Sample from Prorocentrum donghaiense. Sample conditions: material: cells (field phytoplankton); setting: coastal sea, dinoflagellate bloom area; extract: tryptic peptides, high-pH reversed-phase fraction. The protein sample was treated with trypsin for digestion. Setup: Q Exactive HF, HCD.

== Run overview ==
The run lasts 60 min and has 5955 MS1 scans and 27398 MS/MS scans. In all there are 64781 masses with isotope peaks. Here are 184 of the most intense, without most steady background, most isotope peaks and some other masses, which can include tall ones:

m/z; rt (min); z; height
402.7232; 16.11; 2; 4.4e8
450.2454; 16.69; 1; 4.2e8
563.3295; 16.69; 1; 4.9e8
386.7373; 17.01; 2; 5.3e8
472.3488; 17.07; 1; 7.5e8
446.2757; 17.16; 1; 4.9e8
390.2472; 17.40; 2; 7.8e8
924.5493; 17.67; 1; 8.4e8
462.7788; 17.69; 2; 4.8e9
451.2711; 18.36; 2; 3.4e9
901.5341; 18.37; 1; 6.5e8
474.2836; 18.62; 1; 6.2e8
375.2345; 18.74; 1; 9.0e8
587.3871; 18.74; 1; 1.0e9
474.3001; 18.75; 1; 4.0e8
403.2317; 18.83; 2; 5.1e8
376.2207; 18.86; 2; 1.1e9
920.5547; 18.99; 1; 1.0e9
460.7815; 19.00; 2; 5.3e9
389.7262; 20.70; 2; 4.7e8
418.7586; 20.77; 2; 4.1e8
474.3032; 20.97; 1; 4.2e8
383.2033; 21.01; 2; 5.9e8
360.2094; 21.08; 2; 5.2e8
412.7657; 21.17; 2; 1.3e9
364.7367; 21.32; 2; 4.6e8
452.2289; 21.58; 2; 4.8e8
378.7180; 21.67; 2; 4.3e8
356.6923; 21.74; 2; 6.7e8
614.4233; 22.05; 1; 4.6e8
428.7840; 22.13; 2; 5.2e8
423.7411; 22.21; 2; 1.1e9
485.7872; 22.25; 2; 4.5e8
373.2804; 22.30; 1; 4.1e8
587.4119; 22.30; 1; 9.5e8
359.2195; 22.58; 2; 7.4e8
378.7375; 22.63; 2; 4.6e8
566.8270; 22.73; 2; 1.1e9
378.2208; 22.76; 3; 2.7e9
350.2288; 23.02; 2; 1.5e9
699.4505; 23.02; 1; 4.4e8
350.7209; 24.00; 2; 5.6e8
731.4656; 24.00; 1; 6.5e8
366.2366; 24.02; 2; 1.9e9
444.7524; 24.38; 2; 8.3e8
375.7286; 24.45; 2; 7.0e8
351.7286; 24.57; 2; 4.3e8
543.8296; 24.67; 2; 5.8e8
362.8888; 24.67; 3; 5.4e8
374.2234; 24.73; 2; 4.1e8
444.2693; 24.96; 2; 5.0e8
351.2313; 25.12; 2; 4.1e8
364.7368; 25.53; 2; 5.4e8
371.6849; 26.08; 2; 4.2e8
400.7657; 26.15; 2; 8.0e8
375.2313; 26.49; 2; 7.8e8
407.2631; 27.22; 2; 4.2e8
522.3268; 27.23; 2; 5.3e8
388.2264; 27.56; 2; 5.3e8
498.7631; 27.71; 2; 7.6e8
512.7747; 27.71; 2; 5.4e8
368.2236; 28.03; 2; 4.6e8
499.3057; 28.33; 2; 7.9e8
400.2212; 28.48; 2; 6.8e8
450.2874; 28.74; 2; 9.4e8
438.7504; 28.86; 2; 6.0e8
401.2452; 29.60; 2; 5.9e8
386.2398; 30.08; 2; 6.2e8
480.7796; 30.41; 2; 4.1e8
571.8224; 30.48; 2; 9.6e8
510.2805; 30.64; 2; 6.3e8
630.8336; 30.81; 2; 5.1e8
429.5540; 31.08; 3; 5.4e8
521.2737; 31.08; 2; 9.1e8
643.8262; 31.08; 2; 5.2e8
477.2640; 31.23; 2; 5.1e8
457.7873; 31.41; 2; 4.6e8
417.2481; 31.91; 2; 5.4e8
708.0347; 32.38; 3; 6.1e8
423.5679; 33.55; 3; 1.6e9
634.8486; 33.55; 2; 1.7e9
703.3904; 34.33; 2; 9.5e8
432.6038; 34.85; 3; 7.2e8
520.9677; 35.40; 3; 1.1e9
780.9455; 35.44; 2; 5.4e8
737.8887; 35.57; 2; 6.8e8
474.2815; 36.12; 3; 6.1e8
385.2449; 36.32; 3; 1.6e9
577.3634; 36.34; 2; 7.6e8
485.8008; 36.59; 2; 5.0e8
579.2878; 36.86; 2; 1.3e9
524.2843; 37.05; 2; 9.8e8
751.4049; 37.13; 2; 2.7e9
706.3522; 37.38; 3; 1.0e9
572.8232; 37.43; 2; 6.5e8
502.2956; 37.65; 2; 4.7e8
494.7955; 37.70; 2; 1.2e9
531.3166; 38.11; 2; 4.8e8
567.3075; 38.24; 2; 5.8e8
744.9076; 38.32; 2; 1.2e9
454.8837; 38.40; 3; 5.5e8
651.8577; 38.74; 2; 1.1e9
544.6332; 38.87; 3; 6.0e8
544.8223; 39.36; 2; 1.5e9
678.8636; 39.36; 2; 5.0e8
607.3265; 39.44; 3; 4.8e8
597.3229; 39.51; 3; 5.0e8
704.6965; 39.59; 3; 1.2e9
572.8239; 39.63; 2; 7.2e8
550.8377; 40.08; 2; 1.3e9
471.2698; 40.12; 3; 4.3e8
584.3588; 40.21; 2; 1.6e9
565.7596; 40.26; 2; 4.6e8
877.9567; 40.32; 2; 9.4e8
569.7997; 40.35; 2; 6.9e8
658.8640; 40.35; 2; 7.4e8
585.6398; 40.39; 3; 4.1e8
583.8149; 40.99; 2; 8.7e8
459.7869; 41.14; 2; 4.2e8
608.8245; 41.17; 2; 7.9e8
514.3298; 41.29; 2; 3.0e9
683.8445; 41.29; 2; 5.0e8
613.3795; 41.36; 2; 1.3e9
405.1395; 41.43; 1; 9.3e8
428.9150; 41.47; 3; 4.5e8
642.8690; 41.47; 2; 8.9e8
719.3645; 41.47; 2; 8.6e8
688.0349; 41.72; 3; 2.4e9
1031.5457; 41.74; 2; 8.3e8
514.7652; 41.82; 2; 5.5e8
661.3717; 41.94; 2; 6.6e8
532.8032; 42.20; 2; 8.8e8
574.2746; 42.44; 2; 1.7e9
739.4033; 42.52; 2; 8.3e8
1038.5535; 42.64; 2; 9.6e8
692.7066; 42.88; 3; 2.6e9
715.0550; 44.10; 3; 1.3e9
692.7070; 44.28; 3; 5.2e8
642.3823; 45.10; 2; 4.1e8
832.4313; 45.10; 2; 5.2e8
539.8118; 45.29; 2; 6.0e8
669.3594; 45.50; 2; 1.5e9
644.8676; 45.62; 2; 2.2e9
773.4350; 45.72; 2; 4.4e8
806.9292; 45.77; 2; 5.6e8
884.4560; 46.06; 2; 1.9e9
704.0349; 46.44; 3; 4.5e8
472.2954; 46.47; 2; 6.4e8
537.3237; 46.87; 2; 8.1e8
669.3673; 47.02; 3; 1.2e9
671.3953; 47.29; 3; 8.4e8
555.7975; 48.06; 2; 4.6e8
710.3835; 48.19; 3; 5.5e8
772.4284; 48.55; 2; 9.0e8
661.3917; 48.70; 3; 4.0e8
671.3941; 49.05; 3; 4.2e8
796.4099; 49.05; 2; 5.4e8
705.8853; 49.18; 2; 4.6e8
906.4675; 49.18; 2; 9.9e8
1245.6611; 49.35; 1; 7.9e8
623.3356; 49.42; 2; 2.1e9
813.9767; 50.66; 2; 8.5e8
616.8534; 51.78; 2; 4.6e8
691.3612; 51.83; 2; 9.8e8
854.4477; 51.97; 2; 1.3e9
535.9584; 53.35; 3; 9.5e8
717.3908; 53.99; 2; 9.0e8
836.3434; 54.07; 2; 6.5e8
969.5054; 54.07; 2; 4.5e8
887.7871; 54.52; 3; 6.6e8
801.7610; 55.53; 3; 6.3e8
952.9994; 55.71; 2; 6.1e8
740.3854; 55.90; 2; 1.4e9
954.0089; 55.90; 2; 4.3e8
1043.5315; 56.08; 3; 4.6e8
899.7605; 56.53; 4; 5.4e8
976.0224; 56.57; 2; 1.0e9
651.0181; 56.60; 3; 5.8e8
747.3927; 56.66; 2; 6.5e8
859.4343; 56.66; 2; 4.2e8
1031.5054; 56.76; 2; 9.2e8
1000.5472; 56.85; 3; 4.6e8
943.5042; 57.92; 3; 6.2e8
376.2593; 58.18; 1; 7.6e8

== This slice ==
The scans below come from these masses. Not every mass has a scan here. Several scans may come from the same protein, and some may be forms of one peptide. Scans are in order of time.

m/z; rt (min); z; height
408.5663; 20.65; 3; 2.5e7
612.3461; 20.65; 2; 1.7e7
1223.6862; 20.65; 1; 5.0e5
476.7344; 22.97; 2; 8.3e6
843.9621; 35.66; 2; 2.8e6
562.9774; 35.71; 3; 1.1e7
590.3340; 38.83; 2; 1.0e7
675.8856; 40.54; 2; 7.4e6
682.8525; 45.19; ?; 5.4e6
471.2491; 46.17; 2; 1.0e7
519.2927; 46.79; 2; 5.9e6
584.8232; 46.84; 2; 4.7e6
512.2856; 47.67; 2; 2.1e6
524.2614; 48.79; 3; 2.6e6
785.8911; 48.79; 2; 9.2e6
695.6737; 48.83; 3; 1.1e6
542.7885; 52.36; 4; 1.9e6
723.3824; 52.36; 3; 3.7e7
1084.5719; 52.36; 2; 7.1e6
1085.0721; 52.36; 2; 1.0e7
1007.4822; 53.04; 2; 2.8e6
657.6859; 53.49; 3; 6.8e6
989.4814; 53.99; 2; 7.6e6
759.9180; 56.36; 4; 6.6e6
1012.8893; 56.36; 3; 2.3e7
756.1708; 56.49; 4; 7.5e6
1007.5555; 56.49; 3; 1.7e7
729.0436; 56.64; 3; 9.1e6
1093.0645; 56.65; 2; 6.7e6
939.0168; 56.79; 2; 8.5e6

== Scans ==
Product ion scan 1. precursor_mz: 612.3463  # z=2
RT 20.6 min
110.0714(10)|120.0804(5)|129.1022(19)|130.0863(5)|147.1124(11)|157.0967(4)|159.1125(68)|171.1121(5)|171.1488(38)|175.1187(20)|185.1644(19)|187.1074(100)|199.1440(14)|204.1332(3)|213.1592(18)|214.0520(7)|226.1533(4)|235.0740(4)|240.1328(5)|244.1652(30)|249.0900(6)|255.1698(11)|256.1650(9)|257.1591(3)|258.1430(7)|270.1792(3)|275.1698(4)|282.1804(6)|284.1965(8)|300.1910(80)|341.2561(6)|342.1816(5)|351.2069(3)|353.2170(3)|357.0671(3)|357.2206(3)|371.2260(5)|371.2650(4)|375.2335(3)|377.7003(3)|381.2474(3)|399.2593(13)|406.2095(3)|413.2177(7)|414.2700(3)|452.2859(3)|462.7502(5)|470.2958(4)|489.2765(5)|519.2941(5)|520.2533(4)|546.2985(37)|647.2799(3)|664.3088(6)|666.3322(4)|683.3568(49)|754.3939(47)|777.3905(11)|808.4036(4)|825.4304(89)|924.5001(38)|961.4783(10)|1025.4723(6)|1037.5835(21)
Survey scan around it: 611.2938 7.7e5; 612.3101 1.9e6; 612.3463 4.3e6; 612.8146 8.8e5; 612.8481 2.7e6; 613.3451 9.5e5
Assignments: 175.1187 = y1; 375.2335 = y3; 489.2765 = y4; 546.2985 = y5; 683.3568 = y6; 342.1816 = y6 2+; 754.3939 = y7; 377.7003 = y7 2+; 825.4304 = y8; 413.2177 = y8 2+; 924.5001 = y9; 462.7502 = y9 2+; 1037.5835 = y10; 519.2941 = y10 2+; 187.1074 = b2; 300.1910 = b3; 399.2593 = b4; 470.2958 = b5; 357.2206 = y3-H2O; 666.3322 = y6-NH3; 808.4036 = y8-NH3; 282.1804 = b3-H2O; 381.2474 = b4-H2O; 452.2859 = b5-H2O; 159.1125 = a2; 371.2650 = a4; 171.1121 = int(VA); 185.1644 = int(VL-CO); 213.1592 = int(VL); 284.1965 = int(LVA); 110.0714 = Imm-H
Candidate: SVLVAAHGNSLR 99%
Source protein: phosphoglycerate mutase (2,3-diphosphoglycerate-dependent) (PCOR1329_LOCUS76155, A0ABN9XF13, Prorocentrum cordatum)

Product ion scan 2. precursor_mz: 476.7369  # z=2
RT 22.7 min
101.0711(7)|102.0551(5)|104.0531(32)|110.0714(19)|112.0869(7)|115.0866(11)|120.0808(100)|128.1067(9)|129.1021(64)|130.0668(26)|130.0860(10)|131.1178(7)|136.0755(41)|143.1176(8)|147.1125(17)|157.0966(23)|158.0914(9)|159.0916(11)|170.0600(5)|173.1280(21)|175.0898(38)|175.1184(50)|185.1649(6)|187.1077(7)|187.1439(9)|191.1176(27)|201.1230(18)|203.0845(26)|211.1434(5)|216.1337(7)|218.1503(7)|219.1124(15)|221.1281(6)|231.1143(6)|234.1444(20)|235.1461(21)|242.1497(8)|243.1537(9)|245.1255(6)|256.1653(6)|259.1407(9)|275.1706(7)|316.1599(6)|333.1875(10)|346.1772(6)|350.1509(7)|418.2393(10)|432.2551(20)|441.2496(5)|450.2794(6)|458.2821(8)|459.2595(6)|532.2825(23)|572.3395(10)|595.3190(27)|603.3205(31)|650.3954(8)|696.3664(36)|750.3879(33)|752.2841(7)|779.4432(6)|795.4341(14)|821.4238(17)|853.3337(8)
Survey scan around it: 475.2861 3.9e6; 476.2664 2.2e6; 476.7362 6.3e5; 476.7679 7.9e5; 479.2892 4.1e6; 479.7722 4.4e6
Assignments: 175.1184 = y1; 418.2393 = y4; 532.2825 = y5; 603.3205 = y6; 750.3879 = y7; 821.4238 = y8; 203.0845 = b2; 350.1509 = b3; 158.0914 = y1-NH3; 245.1255 = y2-NH3; 175.0898 = a2; 104.0531 = Imm-M; 112.0869 = Imm-R-NH3; 120.0808 = Imm-F
Candidate: MAFANGVSR 98%
Source protein: Alpha-D-phosphohexomutase alpha/beta/alpha domain-containing protein (PCOR1329_LOCUS23928, A0ABN9RYP5, Prorocentrum cordatum)

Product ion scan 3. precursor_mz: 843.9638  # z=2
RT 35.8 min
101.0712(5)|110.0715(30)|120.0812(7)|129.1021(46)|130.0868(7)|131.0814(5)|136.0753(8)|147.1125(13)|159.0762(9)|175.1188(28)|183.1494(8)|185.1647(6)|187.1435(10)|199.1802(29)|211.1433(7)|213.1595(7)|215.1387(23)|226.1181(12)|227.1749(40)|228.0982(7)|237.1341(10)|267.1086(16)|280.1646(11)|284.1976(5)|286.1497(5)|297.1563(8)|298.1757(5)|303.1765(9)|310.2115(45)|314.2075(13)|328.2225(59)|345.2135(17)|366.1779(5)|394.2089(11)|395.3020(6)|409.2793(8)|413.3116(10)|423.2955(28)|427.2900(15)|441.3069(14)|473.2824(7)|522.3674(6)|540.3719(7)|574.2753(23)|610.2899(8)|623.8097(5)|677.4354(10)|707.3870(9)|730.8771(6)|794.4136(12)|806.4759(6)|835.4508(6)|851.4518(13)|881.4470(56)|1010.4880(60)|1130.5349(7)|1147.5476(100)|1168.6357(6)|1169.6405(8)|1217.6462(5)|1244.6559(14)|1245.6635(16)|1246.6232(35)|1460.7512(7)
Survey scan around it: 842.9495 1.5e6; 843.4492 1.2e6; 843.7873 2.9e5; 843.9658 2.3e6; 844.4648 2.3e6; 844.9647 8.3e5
Assignments: 175.1188 = y1; 303.1765 = y2; 473.2824 = y4; 707.3870 = y6; 794.4136 = y7; 1460.7512 = y13; 730.8771 = y13 2+; 227.1749 = b2; 314.2075 = b3; 427.2900 = b4; 286.1497 = y2-NH3; 409.2793 = b4-H2O; 199.1802 = a2; 835.4508 = precursor-NH3 2+; 366.1779 = int(VHE); 101.0712 = Imm-Q; 110.0715 = Imm-H; 120.0812 = Imm-F
Candidate: LLSLVHETSSFAVQR 90%
Source protein: Uncharacterized protein (PCOR1329_LOCUS44178, A0ABN9U1Y1, Prorocentrum cordatum)

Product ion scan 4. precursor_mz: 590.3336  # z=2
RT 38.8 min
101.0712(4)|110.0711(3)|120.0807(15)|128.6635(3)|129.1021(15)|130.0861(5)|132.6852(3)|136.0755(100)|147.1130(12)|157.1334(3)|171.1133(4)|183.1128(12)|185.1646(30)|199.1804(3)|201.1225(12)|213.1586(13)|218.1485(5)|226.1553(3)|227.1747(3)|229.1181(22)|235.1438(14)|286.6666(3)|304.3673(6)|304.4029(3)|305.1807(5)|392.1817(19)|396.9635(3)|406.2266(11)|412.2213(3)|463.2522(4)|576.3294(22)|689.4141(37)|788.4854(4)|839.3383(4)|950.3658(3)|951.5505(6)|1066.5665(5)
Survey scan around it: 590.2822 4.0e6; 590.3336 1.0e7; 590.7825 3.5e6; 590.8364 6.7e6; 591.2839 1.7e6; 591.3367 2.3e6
Assignments: 147.1130 = y1; 218.1485 = y2; 305.1807 = y3; 406.2266 = y4; 576.3294 = y6; 689.4141 = y7; 788.4854 = y8; 951.5505 = y9; 1066.5665 = y10; 229.1181 = b2; 392.1817 = b3; 129.1021 = y1-H2O; 130.0861 = y1-NH3; 201.1225 = a2; 171.1133 = int(LG); 185.1646 = int(VL-CO); 213.1586 = int(VL); 136.0755 = Imm-Y
Candidate: LDYVLGLTSAK 99%
Source protein: Small ribosomal subunit protein uS4 N-terminal domain-containing protein (PCOR1329_LOCUS82982, A0ABN9Y6P8, Prorocentrum cordatum)

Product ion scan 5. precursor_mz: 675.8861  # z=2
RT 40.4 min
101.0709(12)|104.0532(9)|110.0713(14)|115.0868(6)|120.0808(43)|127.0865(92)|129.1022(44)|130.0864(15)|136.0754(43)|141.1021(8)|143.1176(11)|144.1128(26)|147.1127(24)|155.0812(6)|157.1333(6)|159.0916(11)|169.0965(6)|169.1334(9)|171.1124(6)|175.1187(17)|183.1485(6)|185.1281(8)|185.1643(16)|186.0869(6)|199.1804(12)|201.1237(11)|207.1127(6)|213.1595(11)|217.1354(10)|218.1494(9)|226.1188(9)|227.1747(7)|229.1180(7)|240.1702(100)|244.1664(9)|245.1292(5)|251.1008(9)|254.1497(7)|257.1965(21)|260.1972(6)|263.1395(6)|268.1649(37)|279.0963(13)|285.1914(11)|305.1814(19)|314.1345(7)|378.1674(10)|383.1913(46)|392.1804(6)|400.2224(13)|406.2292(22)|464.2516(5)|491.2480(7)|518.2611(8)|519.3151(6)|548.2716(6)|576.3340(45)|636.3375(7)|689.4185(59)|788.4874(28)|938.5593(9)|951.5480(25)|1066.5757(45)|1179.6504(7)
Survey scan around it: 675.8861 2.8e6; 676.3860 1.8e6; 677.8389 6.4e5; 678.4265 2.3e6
Relative to scan 4, this peptide measures about 171.11 Da heavier. The peaks in common include scan 4's y2, y3, y4, y6, y7, y8, y9 and y10. Moved by the same mass: scan 4's b2 to 400.2224 (b3 here).
Assignments: 147.1127 = y1; 218.1494 = y2; 305.1814 = y3; 406.2292 = y4; 519.3151 = y5; 576.3340 = y6; 689.4185 = y7; 788.4874 = y8; 951.5480 = y9; 1066.5757 = y10; 1179.6504 = y11; 285.1914 = b2; 400.2224 = b3; 129.1022 = y1-H2O; 130.0864 = y1-NH3; 201.1237 = y2-NH3; 268.1649 = b2-NH3; 383.1913 = b3-NH3; 144.1128 = a1; 257.1965 = a2; 143.1176 = int(LG-CO); 171.1124 = int(LG); 185.1643 = int(VL-CO); 213.1595 = int(VL); 229.1180 = int(LD); 251.1008 = int(DY-CO); 263.1395 = int(YV); 279.0963 = int(DY); 378.1674 = int(DYV); 392.1804 = int(LDY); 491.2480 = int(LDYV); 136.0754 = Imm-Y
Candidate: K(carb)LDYVLGLTSAK 65% / (carb)-KLDYVLGLTSAK 25%
The site of the modification is ambiguous.
Source protein: Small ribosomal subunit protein uS4 N-terminal domain-containing protein (PCOR1329_LOCUS82982, A0ABN9Y6P8, Prorocentrum cordatum)

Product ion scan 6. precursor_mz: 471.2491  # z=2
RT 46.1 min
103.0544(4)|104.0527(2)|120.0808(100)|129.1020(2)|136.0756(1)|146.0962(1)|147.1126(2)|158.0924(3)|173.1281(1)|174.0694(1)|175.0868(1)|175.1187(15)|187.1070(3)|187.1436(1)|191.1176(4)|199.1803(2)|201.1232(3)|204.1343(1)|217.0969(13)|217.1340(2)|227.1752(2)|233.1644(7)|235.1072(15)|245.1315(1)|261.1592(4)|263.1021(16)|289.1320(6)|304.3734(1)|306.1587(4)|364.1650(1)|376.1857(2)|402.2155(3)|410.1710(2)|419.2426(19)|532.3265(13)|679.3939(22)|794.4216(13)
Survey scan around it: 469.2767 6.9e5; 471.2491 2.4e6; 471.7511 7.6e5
Assignments: 175.1187 = y1; 306.1587 = y2; 419.2426 = y3; 532.3265 = y4; 679.3939 = y5; 794.4216 = y6; 263.1021 = b2; 410.1710 = b3; 158.0924 = y1-NH3; 289.1320 = y2-NH3; 402.2155 = y3-NH3; 235.1072 = a2; 199.1803 = int(II-CO); 227.1752 = int(II); 233.1644 = int(FI-CO); 245.1315 = int(IM); 261.1592 = int(FI); 376.1857 = int(DFI); 104.0527 = Imm-M; 120.0808 = Imm-F
Candidate: FDFIIMR 99%
Source protein: phosphoglycerate mutase (2,3-diphosphoglycerate-dependent) (PCOR1329_LOCUS76155, A0ABN9XF13, Prorocentrum cordatum)

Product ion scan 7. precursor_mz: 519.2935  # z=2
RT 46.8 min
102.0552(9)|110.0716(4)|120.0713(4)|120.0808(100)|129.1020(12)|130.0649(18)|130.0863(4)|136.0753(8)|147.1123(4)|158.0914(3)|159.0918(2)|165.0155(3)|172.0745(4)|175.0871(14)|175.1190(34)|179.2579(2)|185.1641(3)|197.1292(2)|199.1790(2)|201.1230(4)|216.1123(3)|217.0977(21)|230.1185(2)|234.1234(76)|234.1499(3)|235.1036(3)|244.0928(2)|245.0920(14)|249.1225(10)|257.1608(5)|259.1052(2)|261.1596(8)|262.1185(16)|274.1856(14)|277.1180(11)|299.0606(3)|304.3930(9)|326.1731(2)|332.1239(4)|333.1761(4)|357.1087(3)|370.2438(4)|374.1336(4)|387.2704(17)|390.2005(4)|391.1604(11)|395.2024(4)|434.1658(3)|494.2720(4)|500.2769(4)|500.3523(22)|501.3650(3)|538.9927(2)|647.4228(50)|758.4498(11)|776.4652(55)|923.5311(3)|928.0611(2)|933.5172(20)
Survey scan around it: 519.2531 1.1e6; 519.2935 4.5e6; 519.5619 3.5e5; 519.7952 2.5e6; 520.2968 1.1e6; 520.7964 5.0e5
Assignments: no ion series assigned
Candidate: unidentified

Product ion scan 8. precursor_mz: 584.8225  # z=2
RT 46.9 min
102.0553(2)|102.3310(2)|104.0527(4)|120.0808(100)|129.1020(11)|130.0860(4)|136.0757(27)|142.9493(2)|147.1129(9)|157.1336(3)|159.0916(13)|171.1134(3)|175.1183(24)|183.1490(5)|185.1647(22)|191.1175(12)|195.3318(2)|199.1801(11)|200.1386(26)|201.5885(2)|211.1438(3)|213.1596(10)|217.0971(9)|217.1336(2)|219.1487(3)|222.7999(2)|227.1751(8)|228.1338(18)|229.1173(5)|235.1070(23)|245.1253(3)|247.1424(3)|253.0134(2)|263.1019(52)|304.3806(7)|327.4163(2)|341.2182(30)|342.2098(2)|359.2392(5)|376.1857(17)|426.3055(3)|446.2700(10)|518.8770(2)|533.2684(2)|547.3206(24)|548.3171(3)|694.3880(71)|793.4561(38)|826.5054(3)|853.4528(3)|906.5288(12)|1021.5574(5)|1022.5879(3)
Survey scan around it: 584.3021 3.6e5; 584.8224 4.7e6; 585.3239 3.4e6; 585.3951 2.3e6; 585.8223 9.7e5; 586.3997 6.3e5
Assignments: 175.1183 = y1; 359.2392 = y3; 446.2700 = y4; 547.3206 = y5; 694.3880 = y6; 793.4561 = y7; 906.5288 = y8; 1021.5574 = y9; 263.1019 = b2; 376.1857 = b3; 342.2098 = y3-NH3; 235.1070 = a2; 185.1647 = int(IV-CO); 213.1596 = int(IV); 219.1487 = int(VF-CO); 229.1173 = int(DI); 247.1424 = int(VF); 120.0808 = Imm-F
Candidate: FDIVFTSALR 99%
Source protein: phosphoglycerate mutase (2,3-diphosphoglycerate-dependent) (PCOR1329_LOCUS76155, A0ABN9XF13, Prorocentrum cordatum)

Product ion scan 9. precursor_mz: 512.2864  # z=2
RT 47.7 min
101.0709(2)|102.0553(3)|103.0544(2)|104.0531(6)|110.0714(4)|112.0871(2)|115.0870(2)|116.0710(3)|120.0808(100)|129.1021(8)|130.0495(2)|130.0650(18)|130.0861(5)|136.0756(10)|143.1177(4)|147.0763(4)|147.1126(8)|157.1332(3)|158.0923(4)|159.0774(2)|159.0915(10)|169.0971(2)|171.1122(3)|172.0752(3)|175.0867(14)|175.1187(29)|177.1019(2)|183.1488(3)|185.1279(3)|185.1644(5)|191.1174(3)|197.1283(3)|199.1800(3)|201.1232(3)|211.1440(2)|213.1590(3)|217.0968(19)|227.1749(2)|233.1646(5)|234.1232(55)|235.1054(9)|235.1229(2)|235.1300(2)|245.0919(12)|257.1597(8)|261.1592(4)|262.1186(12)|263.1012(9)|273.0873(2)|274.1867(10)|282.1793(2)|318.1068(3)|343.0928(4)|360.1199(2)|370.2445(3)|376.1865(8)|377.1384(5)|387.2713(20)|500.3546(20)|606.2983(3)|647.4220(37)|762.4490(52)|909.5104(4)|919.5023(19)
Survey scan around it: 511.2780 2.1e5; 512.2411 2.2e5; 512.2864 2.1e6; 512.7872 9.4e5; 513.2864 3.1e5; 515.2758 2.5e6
Assignments: 175.1187 = y1; 274.1867 = y2; 387.2713 = y3; 500.3546 = y4; 647.4220 = y5; 762.4490 = y6; 909.5104 = y7; 262.1186 = b2; 158.0923 = y1-NH3; 257.1597 = y2-NH3; 370.2445 = y3-NH3; 245.0919 = b2-NH3; 360.1199 = b3-NH3; 234.1232 = a2; 185.1644 = int(IV-CO); 199.1800 = int(LI-CO); 213.1590 = int(IV); 227.1749 = int(LI); 233.1646 = int(FL-CO); 235.1054 = int(FD-CO); 261.1592 = int(FL); 263.1012 = int(FD); 376.1865 = int(DFL); 112.0871 = Imm-R-NH3; 120.0808 = Imm-F
Candidate: NFDFLIVR 99%
Source protein: phosphoglycerate mutase (2,3-diphosphoglycerate-dependent) (PCOR1329_LOCUS76155, A0ABN9XF13, Prorocentrum cordatum)

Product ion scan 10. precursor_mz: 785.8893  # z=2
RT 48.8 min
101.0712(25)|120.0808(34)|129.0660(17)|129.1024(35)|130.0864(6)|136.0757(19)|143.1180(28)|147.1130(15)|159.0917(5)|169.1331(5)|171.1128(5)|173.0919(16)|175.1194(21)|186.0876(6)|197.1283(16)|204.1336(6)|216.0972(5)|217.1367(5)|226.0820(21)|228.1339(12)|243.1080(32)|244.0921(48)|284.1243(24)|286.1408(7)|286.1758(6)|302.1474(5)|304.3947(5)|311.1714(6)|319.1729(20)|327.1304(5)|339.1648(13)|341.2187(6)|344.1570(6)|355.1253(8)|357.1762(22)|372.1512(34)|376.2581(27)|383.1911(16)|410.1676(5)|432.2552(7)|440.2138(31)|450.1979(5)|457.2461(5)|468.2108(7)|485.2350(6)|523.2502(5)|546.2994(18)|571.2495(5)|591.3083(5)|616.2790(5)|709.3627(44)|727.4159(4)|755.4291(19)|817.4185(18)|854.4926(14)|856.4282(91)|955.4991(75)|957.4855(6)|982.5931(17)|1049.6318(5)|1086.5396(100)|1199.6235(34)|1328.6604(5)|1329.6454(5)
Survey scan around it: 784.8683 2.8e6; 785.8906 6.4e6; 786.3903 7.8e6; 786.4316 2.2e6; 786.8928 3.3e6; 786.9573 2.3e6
Assignments: 175.1194 = y1; 319.1729 = y3; 432.2552 = y4; 546.2994 = y5; 709.3627 = y6; 856.4282 = y7; 955.4991 = y8; 1086.5396 = y9; 1199.6235 = y10; 1328.6604 = y11; 129.0660 = b2; 243.1080 = b3; 372.1512 = b4; 485.2350 = b5; 616.2790 = b6; 302.1474 = y3-NH3; 591.3083 = y10-H2O 2+; 226.0820 = b3-NH3; 355.1253 = b4-NH3; 468.2108 = b5-NH3; 101.0712 = a2; 344.1570 = a4; 143.1180 = int(LG-CO); 171.1128 = int(LG); 186.0876 = int(AN); 216.0972 = int(NE-CO); 228.1339 = int(NL); 244.0921 = int(NE); 339.1648 = int(NEL-H2O); 357.1762 = int(NEL); 120.0808 = Imm-F; 136.0757 = Imm-Y
Candidate: GANELMVFYNLGSR 99%
Source protein: Uncharacterized protein (PCOR1329_LOCUS44178, A0ABN9U1Y1, Prorocentrum cordatum)

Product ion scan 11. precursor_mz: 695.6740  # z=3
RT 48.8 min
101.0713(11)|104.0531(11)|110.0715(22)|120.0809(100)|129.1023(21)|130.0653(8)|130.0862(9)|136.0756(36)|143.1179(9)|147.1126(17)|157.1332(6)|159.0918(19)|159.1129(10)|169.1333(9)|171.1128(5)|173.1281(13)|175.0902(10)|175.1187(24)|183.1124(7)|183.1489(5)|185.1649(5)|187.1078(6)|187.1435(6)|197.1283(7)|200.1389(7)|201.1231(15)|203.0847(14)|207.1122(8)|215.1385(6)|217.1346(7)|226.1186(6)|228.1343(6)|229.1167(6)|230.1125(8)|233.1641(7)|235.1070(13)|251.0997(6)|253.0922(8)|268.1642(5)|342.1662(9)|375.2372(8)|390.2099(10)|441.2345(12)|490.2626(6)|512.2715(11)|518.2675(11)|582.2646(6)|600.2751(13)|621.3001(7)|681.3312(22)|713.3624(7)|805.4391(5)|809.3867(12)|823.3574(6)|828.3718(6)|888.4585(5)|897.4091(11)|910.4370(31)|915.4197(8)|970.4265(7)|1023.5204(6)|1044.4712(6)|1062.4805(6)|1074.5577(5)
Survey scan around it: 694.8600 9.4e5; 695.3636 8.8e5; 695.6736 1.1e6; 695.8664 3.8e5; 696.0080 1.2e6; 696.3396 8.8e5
Assignments: 175.1187 = y1; 390.2099 = y4; 518.2675 = y5; 681.3312 = y6; 809.3867 = y7; 910.4370 = y8; 1023.5204 = y9; 512.2715 = y9 2+; 253.0922 = b2; 600.2751 = b5; 713.3624 = b6; 915.4197 = b8; 1062.4805 = b9; 582.2646 = b5-H2O; 897.4091 = b8-H2O; 1044.4712 = b9-H2O; 173.1281 = int(VT-CO); 183.1124 = int(VT-H2O); 187.1435 = int(IT-CO); 197.1283 = int(IT-H2O); 201.1231 = int(VT); 207.1122 = int(SF-CO); 215.1385 = int(IT); 229.1167 = int(ID); 230.1125 = int(TQ); 235.1070 = int(SF); 490.2626 = int(FITQ); 101.0713 = Imm-Q; 110.0715 = Imm-H; 120.0809 = Imm-F; 136.0756 = Imm-Y
Candidate: HDVTFIDSFITQYQSGAR 99%
Source protein: Protein arginine methyltransferase NDUFAF7 (PCOR1329_LOCUS60800, A0ABN9VTM7, Prorocentrum cordatum)

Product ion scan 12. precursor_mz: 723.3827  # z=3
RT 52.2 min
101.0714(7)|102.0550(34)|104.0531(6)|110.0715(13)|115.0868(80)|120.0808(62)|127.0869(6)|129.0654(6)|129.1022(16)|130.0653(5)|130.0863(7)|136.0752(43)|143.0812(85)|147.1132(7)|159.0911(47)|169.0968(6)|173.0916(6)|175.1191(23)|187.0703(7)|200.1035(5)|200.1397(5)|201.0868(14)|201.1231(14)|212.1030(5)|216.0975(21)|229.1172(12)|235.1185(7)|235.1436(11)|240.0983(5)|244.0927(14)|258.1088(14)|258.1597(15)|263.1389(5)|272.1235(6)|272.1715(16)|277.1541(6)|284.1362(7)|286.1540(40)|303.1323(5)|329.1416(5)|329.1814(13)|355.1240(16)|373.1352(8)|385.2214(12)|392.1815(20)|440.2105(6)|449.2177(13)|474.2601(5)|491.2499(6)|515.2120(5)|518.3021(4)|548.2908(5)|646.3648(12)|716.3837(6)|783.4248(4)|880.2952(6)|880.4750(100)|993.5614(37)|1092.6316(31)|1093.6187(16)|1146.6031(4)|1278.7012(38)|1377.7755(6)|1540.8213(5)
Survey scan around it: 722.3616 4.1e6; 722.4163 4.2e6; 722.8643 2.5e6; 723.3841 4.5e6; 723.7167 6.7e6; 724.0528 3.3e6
Assignments: 175.1191 = y1; 272.1715 = y2; 518.3021 = y4; 646.3648 = y5; 783.4248 = y6; 880.4750 = y7; 993.5614 = y8; 1092.6316 = y9; 1278.7012 = y10; 1377.7755 = y11; 1540.8213 = y12; 143.0812 = b2; 272.1235 = b3; 329.1416 = b4; 515.2120 = b6; 115.0868 = a2; 129.0654 = int(GA); 173.0916 = int(AE-CO); 187.0703 = int(EG); 201.0868 = int(AE); 201.1231 = int(DI-CO); 229.1172 = int(DI); 235.1185 = int(PH); 235.1436 = int(YV-CO); 240.0983 = int(AEG-H2O); 244.0927 = int(GAD); 258.1088 = int(AEG); 258.1597 = int(VW-CO); 263.1389 = int(YV); 277.1541 = int(IY); 286.1540 = int(VW); 373.1352 = int(EGAD); 385.2214 = int(VWV); 392.1815 = int(DIY); 449.2177 = int(YVW); 491.2499 = int(DIYV); 101.0714 = Imm-Q; 102.0550 = Imm-E; 110.0715 = Imm-H; 120.0808 = Imm-F; 136.0752 = Imm-Y; 159.0911 = Imm-W
Candidate: AAEGADIYVWVLPHQFVPR 99%
Source protein: Glycerol-3-phosphate dehydrogenase [NAD(+)] (PCOR1329_LOCUS38763, A0ABN9TFX4, Prorocentrum cordatum)

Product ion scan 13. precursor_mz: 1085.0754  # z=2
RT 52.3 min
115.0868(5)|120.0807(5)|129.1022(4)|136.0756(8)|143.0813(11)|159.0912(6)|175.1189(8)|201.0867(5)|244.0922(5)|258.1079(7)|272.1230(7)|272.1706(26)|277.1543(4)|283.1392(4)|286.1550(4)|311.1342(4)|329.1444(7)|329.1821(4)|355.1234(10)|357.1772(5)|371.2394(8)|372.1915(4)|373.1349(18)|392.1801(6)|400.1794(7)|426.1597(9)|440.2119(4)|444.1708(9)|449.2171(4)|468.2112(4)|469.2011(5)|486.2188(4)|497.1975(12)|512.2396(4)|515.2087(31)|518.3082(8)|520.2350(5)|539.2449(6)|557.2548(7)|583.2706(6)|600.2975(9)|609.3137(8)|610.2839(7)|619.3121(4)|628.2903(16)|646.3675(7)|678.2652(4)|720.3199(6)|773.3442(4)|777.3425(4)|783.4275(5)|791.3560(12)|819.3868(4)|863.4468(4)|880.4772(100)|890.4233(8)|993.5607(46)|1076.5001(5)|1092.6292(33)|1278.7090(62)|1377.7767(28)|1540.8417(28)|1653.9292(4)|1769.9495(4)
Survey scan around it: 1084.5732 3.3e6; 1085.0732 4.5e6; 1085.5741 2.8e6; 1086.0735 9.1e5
Assignments: 175.1189 = y1; 272.1706 = y2; 371.2394 = y3; 518.3082 = y4; 646.3675 = y5; 783.4275 = y6; 880.4772 = y7; 993.5607 = y8; 1092.6292 = y9; 1278.7090 = y10; 1377.7767 = y11; 1540.8417 = y12; 1653.9292 = y13; 143.0813 = b2; 272.1230 = b3; 329.1444 = b4; 400.1794 = b5; 515.2087 = b6; 628.2903 = b7; 791.3560 = b8; 890.4233 = b9; 1076.5001 = b10; 863.4468 = y7-NH3; 311.1342 = b4-H2O; 497.1975 = b6-H2O; 610.2839 = b7-H2O; 773.3442 = b8-H2O; 115.0868 = a2; 600.2975 = a7; 201.0867 = int(AE); 244.0922 = int(GAD); 258.1079 = int(AEG); 277.1543 = int(IY); 286.1550 = int(VW); 357.1772 = int(GADI); 373.1349 = int(EGAD); 392.1801 = int(DIY); 449.2171 = int(YVW); 609.3137 = int(PHQFV); 120.0807 = Imm-F; 136.0756 = Imm-Y; 159.0912 = Imm-W
Candidate: AAEGADIYVWVLPHQFVPR with an M+1 precursor 99%
Source protein: Glycerol-3-phosphate dehydrogenase [NAD(+)] (PCOR1329_LOCUS38763, A0ABN9TFX4, Prorocentrum cordatum)

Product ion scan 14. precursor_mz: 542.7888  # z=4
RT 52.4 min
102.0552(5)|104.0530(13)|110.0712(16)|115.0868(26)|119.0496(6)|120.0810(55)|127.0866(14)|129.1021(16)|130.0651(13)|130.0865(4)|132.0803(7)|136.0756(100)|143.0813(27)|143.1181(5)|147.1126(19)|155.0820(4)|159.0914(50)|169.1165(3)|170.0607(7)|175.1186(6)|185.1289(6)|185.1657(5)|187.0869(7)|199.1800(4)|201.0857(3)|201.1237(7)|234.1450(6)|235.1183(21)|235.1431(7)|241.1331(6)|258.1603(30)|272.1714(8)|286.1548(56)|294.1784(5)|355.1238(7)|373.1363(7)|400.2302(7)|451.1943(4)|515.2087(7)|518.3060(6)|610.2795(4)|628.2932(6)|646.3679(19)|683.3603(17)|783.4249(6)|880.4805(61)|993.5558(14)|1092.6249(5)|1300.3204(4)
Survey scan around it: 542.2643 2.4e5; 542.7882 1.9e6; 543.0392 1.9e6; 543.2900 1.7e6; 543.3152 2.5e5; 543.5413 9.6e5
The same neutral mass as scan 12, at another charge and at about the same time. Recurring here: that scan's y1, y2, y4, y5, y6, y7, y8 and y9.
Assignments: 175.1186 = y1; 272.1714 = y2; 518.3060 = y4; 646.3679 = y5; 783.4249 = y6; 880.4805 = y7; 993.5558 = y8; 1092.6249 = y9; 143.0813 = b2; 515.2087 = b6; 628.2932 = b7; 610.2795 = b7-H2O; 115.0868 = a2; 201.0857 = int(AE); 235.1183 = int(PH); 258.1603 = int(VW-CO); 286.1548 = int(VW); 373.1363 = int(EGAD); 102.0552 = Imm-E; 110.0712 = Imm-H; 120.0810 = Imm-F; 136.0756 = Imm-Y; 159.0914 = Imm-W
Candidate: AAEGADIYVWVLPHQFVPR 99%
Source protein: Glycerol-3-phosphate dehydrogenase [NAD(+)] (PCOR1329_LOCUS38763, A0ABN9TFX4, Prorocentrum cordatum)

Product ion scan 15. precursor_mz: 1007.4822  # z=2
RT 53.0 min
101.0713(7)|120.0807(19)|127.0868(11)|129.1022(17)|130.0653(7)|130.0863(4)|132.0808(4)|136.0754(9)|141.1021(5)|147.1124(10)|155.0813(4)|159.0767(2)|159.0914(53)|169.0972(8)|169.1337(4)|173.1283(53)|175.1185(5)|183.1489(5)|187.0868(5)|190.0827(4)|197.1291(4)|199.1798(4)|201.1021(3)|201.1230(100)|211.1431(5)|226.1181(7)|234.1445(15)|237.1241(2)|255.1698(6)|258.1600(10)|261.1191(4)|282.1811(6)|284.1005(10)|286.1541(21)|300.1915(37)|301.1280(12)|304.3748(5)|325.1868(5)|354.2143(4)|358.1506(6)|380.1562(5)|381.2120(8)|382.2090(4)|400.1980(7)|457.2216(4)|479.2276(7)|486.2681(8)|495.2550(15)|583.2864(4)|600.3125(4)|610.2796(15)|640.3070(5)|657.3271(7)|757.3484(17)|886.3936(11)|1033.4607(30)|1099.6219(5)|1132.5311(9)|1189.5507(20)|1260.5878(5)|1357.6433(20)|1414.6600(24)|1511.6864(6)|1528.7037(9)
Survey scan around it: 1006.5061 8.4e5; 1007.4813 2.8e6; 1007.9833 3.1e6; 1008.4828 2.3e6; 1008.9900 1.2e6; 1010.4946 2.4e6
Assignments: 147.1124 = y1; 234.1445 = y2; 381.2120 = y3; 495.2550 = y4; 610.2796 = y5; 757.3484 = y6; 886.3936 = y7; 1033.4607 = y8; 1132.5311 = y9; 1189.5507 = y10; 1260.5878 = y11; 1357.6433 = y12; 1414.6600 = y13; 1528.7037 = y14; 201.1230 = b2; 300.1915 = b3; 486.2681 = b4; 600.3125 = b5; 129.1022 = y1-H2O; 130.0863 = y1-NH3; 1511.6864 = y14-NH3; 282.1811 = b3-H2O; 583.2864 = b5-NH3; 640.3070 = b6-NH3; 173.1283 = a2; 127.0868 = int(GP-CO); 141.1021 = int(PA-CO); 155.0813 = int(GP); 169.0972 = int(PA); 226.1181 = int(GPA); 258.1600 = int(VW-CO); 286.1541 = int(VW); 301.1280 = int(WN); 325.1868 = int(PAGV); 358.1506 = int(WNG); 400.1980 = int(VWN); 457.2216 = int(VWNG); 120.0807 = Imm-F; 159.0914 = Imm-W
Candidate: TVVWNGPAGVFEFDNFSK 90%
Source protein: Phosphoglycerate kinase (PCOR1329_LOCUS20722, A0ABN9RH77, Prorocentrum cordatum)

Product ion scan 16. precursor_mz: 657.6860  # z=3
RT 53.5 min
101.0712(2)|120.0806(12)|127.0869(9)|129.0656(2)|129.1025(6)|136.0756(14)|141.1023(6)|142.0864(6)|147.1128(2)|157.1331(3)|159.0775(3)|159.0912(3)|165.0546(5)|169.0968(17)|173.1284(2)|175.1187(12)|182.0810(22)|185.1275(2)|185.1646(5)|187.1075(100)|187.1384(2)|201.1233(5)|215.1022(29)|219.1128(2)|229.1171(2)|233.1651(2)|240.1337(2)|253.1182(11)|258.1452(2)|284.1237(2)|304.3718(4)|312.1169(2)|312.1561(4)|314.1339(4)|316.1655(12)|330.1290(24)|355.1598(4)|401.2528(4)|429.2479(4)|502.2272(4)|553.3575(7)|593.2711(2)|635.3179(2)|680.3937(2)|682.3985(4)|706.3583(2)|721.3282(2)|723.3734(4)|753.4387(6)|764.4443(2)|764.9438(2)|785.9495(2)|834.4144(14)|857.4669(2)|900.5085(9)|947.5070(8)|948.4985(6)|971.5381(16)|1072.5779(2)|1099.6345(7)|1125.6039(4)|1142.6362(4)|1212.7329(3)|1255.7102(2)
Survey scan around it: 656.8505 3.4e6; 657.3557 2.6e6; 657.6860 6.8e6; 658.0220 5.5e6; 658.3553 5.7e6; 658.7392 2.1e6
Assignments: 175.1187 = y1; 553.3575 = y4; 682.3985 = y5; 753.4387 = y6; 900.5085 = y7; 971.5381 = y8; 1142.6362 = y9; 1255.7102 = y10; 785.9495 = y13 2+; 215.1022 = b2; 330.1290 = b3; 1125.6039 = y9-NH3; 312.1169 = b3-H2O; 187.1075 = a2; 141.1023 = int(AP-CO); 169.0968 = int(AP); 219.1128 = int(AF); 240.1337 = int(APA); 284.1237 = int(DAP); 316.1655 = int(PAF); 355.1598 = int(DAPA); 429.2479 = int(PAFI); 120.0806 = Imm-F
Candidate: DVDAPAFIK(carb)AFAEHLKR 40% / another sequence or form 60%
Source protein: 40S ribosomal protein S19 (PCOR1329_LOCUS12747, A0ABN9QNJ9, Prorocentrum cordatum), if the peptide is right

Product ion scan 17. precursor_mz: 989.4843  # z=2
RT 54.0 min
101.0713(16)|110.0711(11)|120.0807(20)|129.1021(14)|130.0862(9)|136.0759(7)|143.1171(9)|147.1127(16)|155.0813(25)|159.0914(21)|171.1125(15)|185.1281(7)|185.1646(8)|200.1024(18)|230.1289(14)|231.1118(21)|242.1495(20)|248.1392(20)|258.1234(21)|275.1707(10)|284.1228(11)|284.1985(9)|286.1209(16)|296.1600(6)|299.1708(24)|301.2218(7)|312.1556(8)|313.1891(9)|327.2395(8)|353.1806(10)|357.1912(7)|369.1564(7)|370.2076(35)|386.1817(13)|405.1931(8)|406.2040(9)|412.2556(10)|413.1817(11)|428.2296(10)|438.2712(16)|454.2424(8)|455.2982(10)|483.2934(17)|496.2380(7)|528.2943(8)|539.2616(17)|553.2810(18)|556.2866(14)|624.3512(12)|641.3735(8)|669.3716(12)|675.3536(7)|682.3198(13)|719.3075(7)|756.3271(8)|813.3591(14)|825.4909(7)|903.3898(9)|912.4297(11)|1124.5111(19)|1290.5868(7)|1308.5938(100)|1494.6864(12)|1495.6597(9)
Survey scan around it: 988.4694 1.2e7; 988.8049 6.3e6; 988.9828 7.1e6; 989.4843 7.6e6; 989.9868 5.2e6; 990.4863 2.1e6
Assignments: 147.1127 = y1; 275.1707 = y3; 553.2810 = y5; 682.3198 = y6; 813.3591 = y7; 912.4297 = y8; 1124.5111 = y10; 1308.5938 = y12; 1494.6864 = y13; 171.1125 = b2; 284.1985 = b3; 412.2556 = b4; 483.2934 = b5; 669.3716 = b6; 129.1021 = y1-H2O; 130.0862 = y1-NH3; 1290.5868 = y12-H2O; 143.1171 = a2; 455.2982 = a5; 641.3735 = a6; 299.1708 = int(GIQ); 312.1556 = int(PDV); 313.1891 = int(IQA); 370.2076 = int(GIQA); 386.1817 = int(QAW); 496.2380 = int(PSPDV); 719.3075 = int(PDVMEF); 101.0713 = Imm-Q; 120.0807 = Imm-F; 159.0914 = Imm-W
Candidate: LGIQAWPSPDVMEFMGAK with an M+1 precursor 99%
Source protein: phosphoglycerate mutase (2,3-diphosphoglycerate-dependent) (PCOR1329_LOCUS76155, A0ABN9XF13, Prorocentrum cordatum)

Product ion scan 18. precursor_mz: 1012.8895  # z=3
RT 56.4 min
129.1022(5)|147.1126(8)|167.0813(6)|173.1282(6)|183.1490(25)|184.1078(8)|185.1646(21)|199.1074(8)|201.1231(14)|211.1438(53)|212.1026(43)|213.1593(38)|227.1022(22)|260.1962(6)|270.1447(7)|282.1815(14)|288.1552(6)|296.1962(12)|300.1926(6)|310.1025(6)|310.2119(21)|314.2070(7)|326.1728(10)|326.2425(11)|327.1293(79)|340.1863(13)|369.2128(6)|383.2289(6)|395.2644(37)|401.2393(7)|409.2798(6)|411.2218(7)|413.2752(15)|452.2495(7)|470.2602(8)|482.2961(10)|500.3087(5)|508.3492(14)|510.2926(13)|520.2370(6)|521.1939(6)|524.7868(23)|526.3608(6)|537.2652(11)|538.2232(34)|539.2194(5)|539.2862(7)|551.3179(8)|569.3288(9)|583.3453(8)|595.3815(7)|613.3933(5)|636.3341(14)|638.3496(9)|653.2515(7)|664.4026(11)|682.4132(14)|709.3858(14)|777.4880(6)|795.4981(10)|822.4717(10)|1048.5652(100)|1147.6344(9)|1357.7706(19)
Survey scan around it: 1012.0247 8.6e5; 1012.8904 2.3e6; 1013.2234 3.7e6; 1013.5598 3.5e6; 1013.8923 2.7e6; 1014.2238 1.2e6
Assignments: no ion series assigned
Candidate: no confident match

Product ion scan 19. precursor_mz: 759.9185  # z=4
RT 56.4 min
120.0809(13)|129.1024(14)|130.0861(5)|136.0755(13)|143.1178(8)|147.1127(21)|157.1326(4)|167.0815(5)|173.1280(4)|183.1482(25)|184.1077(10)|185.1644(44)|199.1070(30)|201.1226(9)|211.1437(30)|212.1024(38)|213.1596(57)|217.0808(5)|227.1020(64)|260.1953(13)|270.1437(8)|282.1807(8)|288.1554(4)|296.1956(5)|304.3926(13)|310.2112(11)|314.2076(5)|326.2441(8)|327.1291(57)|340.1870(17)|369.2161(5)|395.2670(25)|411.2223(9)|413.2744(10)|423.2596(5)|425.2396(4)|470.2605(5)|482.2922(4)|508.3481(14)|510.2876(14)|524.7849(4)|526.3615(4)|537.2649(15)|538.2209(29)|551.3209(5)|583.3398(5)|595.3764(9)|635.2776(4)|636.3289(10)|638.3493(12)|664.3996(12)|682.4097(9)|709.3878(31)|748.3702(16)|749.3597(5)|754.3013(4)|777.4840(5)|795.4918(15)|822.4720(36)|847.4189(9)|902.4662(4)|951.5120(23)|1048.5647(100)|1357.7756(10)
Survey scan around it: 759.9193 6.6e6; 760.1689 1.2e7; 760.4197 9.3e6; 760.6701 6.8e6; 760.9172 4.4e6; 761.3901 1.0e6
Assignments: no ion series assigned
Candidate: unidentified

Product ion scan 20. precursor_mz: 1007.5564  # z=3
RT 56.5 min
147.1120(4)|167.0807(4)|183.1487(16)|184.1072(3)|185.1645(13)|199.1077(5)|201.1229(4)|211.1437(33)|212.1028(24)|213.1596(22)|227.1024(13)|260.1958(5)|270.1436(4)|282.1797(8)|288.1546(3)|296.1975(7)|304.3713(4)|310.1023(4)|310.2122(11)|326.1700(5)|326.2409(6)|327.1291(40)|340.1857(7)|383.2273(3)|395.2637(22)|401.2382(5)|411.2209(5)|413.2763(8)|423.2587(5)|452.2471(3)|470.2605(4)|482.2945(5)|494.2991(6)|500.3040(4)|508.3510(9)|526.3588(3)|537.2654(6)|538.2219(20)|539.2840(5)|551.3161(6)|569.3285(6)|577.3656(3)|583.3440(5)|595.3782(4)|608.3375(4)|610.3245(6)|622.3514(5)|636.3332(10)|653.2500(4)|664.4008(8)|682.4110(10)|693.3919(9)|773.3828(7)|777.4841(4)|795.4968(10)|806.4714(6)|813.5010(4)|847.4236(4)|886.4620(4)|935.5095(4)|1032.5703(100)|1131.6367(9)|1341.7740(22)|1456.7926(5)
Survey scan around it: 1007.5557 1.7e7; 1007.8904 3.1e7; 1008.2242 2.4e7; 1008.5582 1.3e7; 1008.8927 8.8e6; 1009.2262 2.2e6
Assignments: 147.1120 = y1; 260.1958 = y2; 423.2587 = y3; 494.2991 = y4; 622.3514 = y5; 693.3919 = y6; 806.4714 = y7; 935.5095 = y8; 1032.5703 = y9; 1131.6367 = y10; 1341.7740 = y12; 1456.7926 = y13; 213.1596 = b2; 326.2409 = b3; 413.2763 = b4; 526.3588 = b5; 813.5010 = b8; 395.2637 = b4-H2O; 508.3510 = b5-H2O; 595.3782 = b6-H2O; 682.4110 = b7-H2O; 795.4968 = b8-H2O; 185.1645 = a2; 183.1487 = int(PL-CO); 184.1072 = int(PN-CO); 199.1077 = int(PE-CO); 201.1229 = int(LS); 211.1437 = int(PL); 212.1028 = int(PN); 227.1024 = int(PE); 270.1436 = int(SIS-H2O); 288.1546 = int(SIS); 310.2122 = int(PLV); 326.1700 = int(DPL); 327.1291 = int(DPN); 340.1857 = int(PEI); 401.2382 = int(LSIS); 411.2209 = int(PEIA); 537.2654 = int(PNDPL); 538.2219 = int(PNPND); 539.2840 = int(PEIAQ); 636.3332 = int(PNDPLV)
Candidate: VLLSISSLLTDPNPNDPLVPEIAQAYLK 99%
Source protein: UBC core domain-containing protein (PCOR1329_LOCUS18806, A0ABN9R9G5, Prorocentrum cordatum)

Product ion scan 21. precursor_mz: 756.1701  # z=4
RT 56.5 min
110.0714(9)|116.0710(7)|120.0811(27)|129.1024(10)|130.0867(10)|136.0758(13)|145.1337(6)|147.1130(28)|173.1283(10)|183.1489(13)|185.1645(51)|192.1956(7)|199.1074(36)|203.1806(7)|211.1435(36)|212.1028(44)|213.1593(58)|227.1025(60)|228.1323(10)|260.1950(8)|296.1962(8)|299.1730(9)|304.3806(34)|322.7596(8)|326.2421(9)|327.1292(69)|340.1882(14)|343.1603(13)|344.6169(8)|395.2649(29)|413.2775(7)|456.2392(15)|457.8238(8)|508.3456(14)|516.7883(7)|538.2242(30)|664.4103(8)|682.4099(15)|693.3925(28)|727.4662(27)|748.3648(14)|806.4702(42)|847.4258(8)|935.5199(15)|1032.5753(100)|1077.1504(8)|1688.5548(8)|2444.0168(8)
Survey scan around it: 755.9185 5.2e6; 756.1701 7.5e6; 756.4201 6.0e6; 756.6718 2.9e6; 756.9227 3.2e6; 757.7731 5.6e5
Assignments: 147.1130 = y1; 260.1950 = y2; 693.3925 = y6; 806.4702 = y7; 935.5199 = y8; 1032.5753 = y9; 516.7883 = y9 2+; 213.1593 = b2; 326.2421 = b3; 413.2775 = b4; 129.1024 = y1-H2O; 130.0867 = y1-NH3; 395.2649 = b4-H2O; 508.3456 = b5-H2O; 682.4099 = b7-H2O; 185.1645 = a2; 183.1489 = int(PL-CO); 199.1074 = int(PE-CO); 211.1435 = int(PL); 212.1028 = int(PN); 227.1025 = int(PE); 327.1292 = int(DPN); 340.1882 = int(PEI); 538.2242 = int(PNPND); 136.0758 = Imm-Y
Candidate: VLLSISSLLTDPNPNDPLVPEIAQAYLK with an M+1 precursor 85% / another sequence or form 15%
Source protein: UBC core domain-containing protein (PCOR1329_LOCUS18806, A0ABN9R9G5, Prorocentrum cordatum)

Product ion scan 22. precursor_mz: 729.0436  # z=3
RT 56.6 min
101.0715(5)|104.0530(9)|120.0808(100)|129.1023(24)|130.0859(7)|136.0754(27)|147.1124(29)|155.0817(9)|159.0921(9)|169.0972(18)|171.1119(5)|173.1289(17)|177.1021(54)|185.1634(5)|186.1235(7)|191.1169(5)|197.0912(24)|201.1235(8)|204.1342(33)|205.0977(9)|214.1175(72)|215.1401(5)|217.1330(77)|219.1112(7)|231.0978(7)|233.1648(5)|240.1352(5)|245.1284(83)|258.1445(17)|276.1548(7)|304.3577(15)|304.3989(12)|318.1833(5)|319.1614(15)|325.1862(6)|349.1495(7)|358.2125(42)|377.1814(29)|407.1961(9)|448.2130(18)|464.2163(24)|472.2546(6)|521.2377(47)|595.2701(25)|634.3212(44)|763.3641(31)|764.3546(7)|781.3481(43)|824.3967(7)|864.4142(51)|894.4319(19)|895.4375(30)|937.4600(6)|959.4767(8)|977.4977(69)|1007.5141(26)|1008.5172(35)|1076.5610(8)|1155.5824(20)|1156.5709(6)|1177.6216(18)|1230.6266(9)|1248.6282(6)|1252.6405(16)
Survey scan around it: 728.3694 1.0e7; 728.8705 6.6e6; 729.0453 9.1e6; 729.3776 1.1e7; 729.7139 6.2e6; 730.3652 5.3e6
Assignments: 147.1124 = y1; 276.1548 = y2; 407.1961 = y3; 464.2163 = y4; 521.2377 = y5; 634.3212 = y6; 763.3641 = y7; 864.4142 = y8; 977.4977 = y9; 1076.5610 = y10; 1177.6216 = y11; 1248.6282 = y12; 214.1175 = b2; 377.1814 = b3; 448.2130 = b4; 824.3967 = b8; 937.4600 = b9; 1008.5172 = b10; 129.1023 = y1-H2O; 130.0859 = y1-NH3; 258.1445 = y2-H2O; 959.4767 = y9-H2O; 1230.6266 = y12-H2O; 197.0912 = b2-NH3; 186.1235 = a2; 171.1119 = int(GL); 173.1289 = int(TV-CO); 177.1021 = int(FG-CO); 191.1169 = int(AF-CO); 201.1235 = int(TV); 205.0977 = int(FG); 215.1401 = int(LT); 219.1112 = int(AF); 231.0978 = int(TE); 318.1833 = int(FGL); 349.1495 = int(NYA); 104.0530 = Imm-M; 120.0808 = Imm-F; 136.0754 = Imm-Y
Candidate: VNYATAFGLATVLTEIGGMEK 99%
Source protein: Tetratricopeptide repeat protein (PCOR1329_LOCUS55260, A0ABN9V7T8, Prorocentrum cordatum)

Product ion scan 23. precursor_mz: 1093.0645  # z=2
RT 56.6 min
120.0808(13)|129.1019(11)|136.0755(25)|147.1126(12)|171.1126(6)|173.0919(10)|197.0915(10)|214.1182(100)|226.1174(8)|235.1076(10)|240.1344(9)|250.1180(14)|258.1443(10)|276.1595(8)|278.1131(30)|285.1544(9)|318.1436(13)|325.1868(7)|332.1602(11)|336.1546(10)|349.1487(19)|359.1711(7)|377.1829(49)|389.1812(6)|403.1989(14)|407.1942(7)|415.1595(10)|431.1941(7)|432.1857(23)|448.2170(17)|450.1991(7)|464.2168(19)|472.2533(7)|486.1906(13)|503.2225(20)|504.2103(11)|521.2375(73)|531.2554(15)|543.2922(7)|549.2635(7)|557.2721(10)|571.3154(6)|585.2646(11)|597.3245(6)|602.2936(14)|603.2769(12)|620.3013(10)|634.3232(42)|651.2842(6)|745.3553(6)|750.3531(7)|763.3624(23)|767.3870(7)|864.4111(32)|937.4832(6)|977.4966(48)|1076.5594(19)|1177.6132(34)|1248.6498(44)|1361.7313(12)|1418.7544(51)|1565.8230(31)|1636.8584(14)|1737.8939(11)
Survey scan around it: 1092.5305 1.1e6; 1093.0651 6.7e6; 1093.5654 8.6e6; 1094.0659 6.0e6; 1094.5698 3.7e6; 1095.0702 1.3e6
Same neutral mass as scan 22, in a different charge state and at about the same time. The peaks in common include scan 22's y5, y6, y7, y8, y9, y10, y11 and y12.
Assignments: 147.1126 = y1; 407.1942 = y3; 464.2168 = y4; 521.2375 = y5; 634.3232 = y6; 763.3624 = y7; 864.4111 = y8; 977.4966 = y9; 1076.5594 = y10; 1177.6132 = y11; 1248.6498 = y12; 1361.7313 = y13; 1418.7544 = y14; 1565.8230 = y15; 1636.8584 = y16; 1737.8939 = y17; 214.1182 = b2; 377.1829 = b3; 448.2170 = b4; 549.2635 = b5; 620.3013 = b6; 937.4832 = b9; 129.1019 = y1-H2O; 258.1443 = y2-H2O; 389.1812 = y3-H2O; 503.2225 = y5-H2O; 504.2103 = y5-NH3; 745.3553 = y7-H2O; 197.0915 = b2-NH3; 359.1711 = b3-H2O; 431.1941 = b4-NH3; 531.2554 = b5-H2O; 602.2936 = b6-H2O; 603.2769 = b6-NH3; 750.3531 = b7-NH3; 171.1126 = int(GL); 173.0919 = int(AT); 235.1076 = int(YA); 250.1180 = int(NY-CO); 278.1131 = int(NY); 318.1436 = int(YAT-H2O); 336.1546 = int(YAT); 349.1487 = int(NYA); 450.1991 = int(NYAT); 120.0808 = Imm-F; 136.0755 = Imm-Y
Candidate: VNYATAFGLATVLTEIGGMEK 99%
Source protein: Tetratricopeptide repeat protein (PCOR1329_LOCUS55260, A0ABN9V7T8, Prorocentrum cordatum)

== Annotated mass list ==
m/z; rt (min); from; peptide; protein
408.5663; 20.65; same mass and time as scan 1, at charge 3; SVLVAAHGNSLR; phosphoglycerate mutase (2,3-diphosphoglycerate-dependent) (A0ABN9XF13)
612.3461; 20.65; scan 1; SVLVAAHGNSLR; phosphoglycerate mutase (2,3-diphosphoglycerate-dependent) (A0ABN9XF13)
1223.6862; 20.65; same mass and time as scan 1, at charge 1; SVLVAAHGNSLR; phosphoglycerate mutase (2,3-diphosphoglycerate-dependent) (A0ABN9XF13)
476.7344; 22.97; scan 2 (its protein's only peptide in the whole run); MAFANGVSR; Alpha-D-phosphohexomutase alpha/beta/alpha domain-containing protein (A0ABN9RYP5) (rests on one peptide)
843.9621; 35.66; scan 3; LLSLVHETSSFAVQR; Uncharacterized protein (A0ABN9U1Y1)
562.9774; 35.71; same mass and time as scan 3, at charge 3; LLSLVHETSSFAVQR; Uncharacterized protein (A0ABN9U1Y1)
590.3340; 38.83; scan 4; LDYVLGLTSAK; Small ribosomal subunit protein uS4 N-terminal domain-containing protein (A0ABN9Y6P8)
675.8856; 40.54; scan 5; K(carb)LDYVLGLTSAK (site uncertain); Small ribosomal subunit protein uS4 N-terminal domain-containing protein (A0ABN9Y6P8)
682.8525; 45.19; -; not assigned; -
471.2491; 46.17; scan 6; FDFIIMR; phosphoglycerate mutase (2,3-diphosphoglycerate-dependent) (A0ABN9XF13)
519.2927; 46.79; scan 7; not assigned; -
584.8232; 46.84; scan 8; FDIVFTSALR; phosphoglycerate mutase (2,3-diphosphoglycerate-dependent) (A0ABN9XF13)
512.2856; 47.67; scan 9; NFDFLIVR; phosphoglycerate mutase (2,3-diphosphoglycerate-dependent) (A0ABN9XF13)
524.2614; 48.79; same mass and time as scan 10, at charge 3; GANELMVFYNLGSR; Uncharacterized protein (A0ABN9U1Y1)
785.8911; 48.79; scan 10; GANELMVFYNLGSR; Uncharacterized protein (A0ABN9U1Y1)
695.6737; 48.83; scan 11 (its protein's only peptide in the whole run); HDVTFIDSFITQYQSGAR; Protein arginine methyltransferase NDUFAF7 (A0ABN9VTM7) (rests on one peptide)
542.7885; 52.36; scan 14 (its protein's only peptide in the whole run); AAEGADIYVWVLPHQFVPR; Glycerol-3-phosphate dehydrogenase [NAD(+)] (A0ABN9TFX4) (rests on one peptide)
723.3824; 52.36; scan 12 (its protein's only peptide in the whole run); AAEGADIYVWVLPHQFVPR; Glycerol-3-phosphate dehydrogenase [NAD(+)] (A0ABN9TFX4) (rests on one peptide)
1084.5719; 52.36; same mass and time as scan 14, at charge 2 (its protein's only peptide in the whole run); AAEGADIYVWVLPHQFVPR; Glycerol-3-phosphate dehydrogenase [NAD(+)] (A0ABN9TFX4) (rests on one peptide)
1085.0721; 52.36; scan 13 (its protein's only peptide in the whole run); AAEGADIYVWVLPHQFVPR with an M+1 precursor; Glycerol-3-phosphate dehydrogenase [NAD(+)] (A0ABN9TFX4) (rests on one peptide)
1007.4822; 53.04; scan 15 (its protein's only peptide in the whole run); TVVWNGPAGVFEFDNFSK; Phosphoglycerate kinase (A0ABN9RH77) (rests on one peptide)
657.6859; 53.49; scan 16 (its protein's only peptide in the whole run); DVDAPAFIK(carb)AFAEHLKR (only a guess); 40S ribosomal protein S19 (A0ABN9QNJ9), if the peptide is right (rests on one peptide)
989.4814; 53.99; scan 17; LGIQAWPSPDVMEFMGAK with an M+1 precursor; phosphoglycerate mutase (2,3-diphosphoglycerate-dependent) (A0ABN9XF13)
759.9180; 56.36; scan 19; not assigned; -
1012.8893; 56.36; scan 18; not assigned; -
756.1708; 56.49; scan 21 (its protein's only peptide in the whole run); VLLSISSLLTDPNPNDPLVPEIAQAYLK with an M+1 precursor; UBC core domain-containing protein (A0ABN9R9G5) (rests on one peptide)
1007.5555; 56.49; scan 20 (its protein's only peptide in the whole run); VLLSISSLLTDPNPNDPLVPEIAQAYLK; UBC core domain-containing protein (A0ABN9R9G5) (rests on one peptide)
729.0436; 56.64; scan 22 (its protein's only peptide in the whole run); VNYATAFGLATVLTEIGGMEK; Tetratricopeptide repeat protein (A0ABN9V7T8) (rests on one peptide)
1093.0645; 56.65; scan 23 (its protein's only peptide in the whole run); VNYATAFGLATVLTEIGGMEK; Tetratricopeptide repeat protein (A0ABN9V7T8) (rests on one peptide)
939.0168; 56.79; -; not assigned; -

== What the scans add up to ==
- Scans 1, 6, 8, 9 and 17: 5 peptides of phosphoglycerate mutase (2,3-diphosphoglycerate-dependent) (PCOR1329_LOCUS76155, A0ABN9XF13, Prorocentrum cordatum). These scans cover residues 94-101, 127-144, 528-534, 1794-1803 and 1920-1931 of its 1992 residues.
- Scans 3 and 10: 2 peptides of Uncharacterized protein (PCOR1329_LOCUS44178, A0ABN9U1Y1, Prorocentrum cordatum). These scans cover residues 419-433 and 442-455 of its 808 residues.
- Scans 4 and 5: 2 peptides of Small ribosomal subunit protein uS4 N-terminal domain-containing protein (PCOR1329_LOCUS82982, A0ABN9Y6P8, Prorocentrum cordatum). These scans cover residues 94-105 of its 775 residues.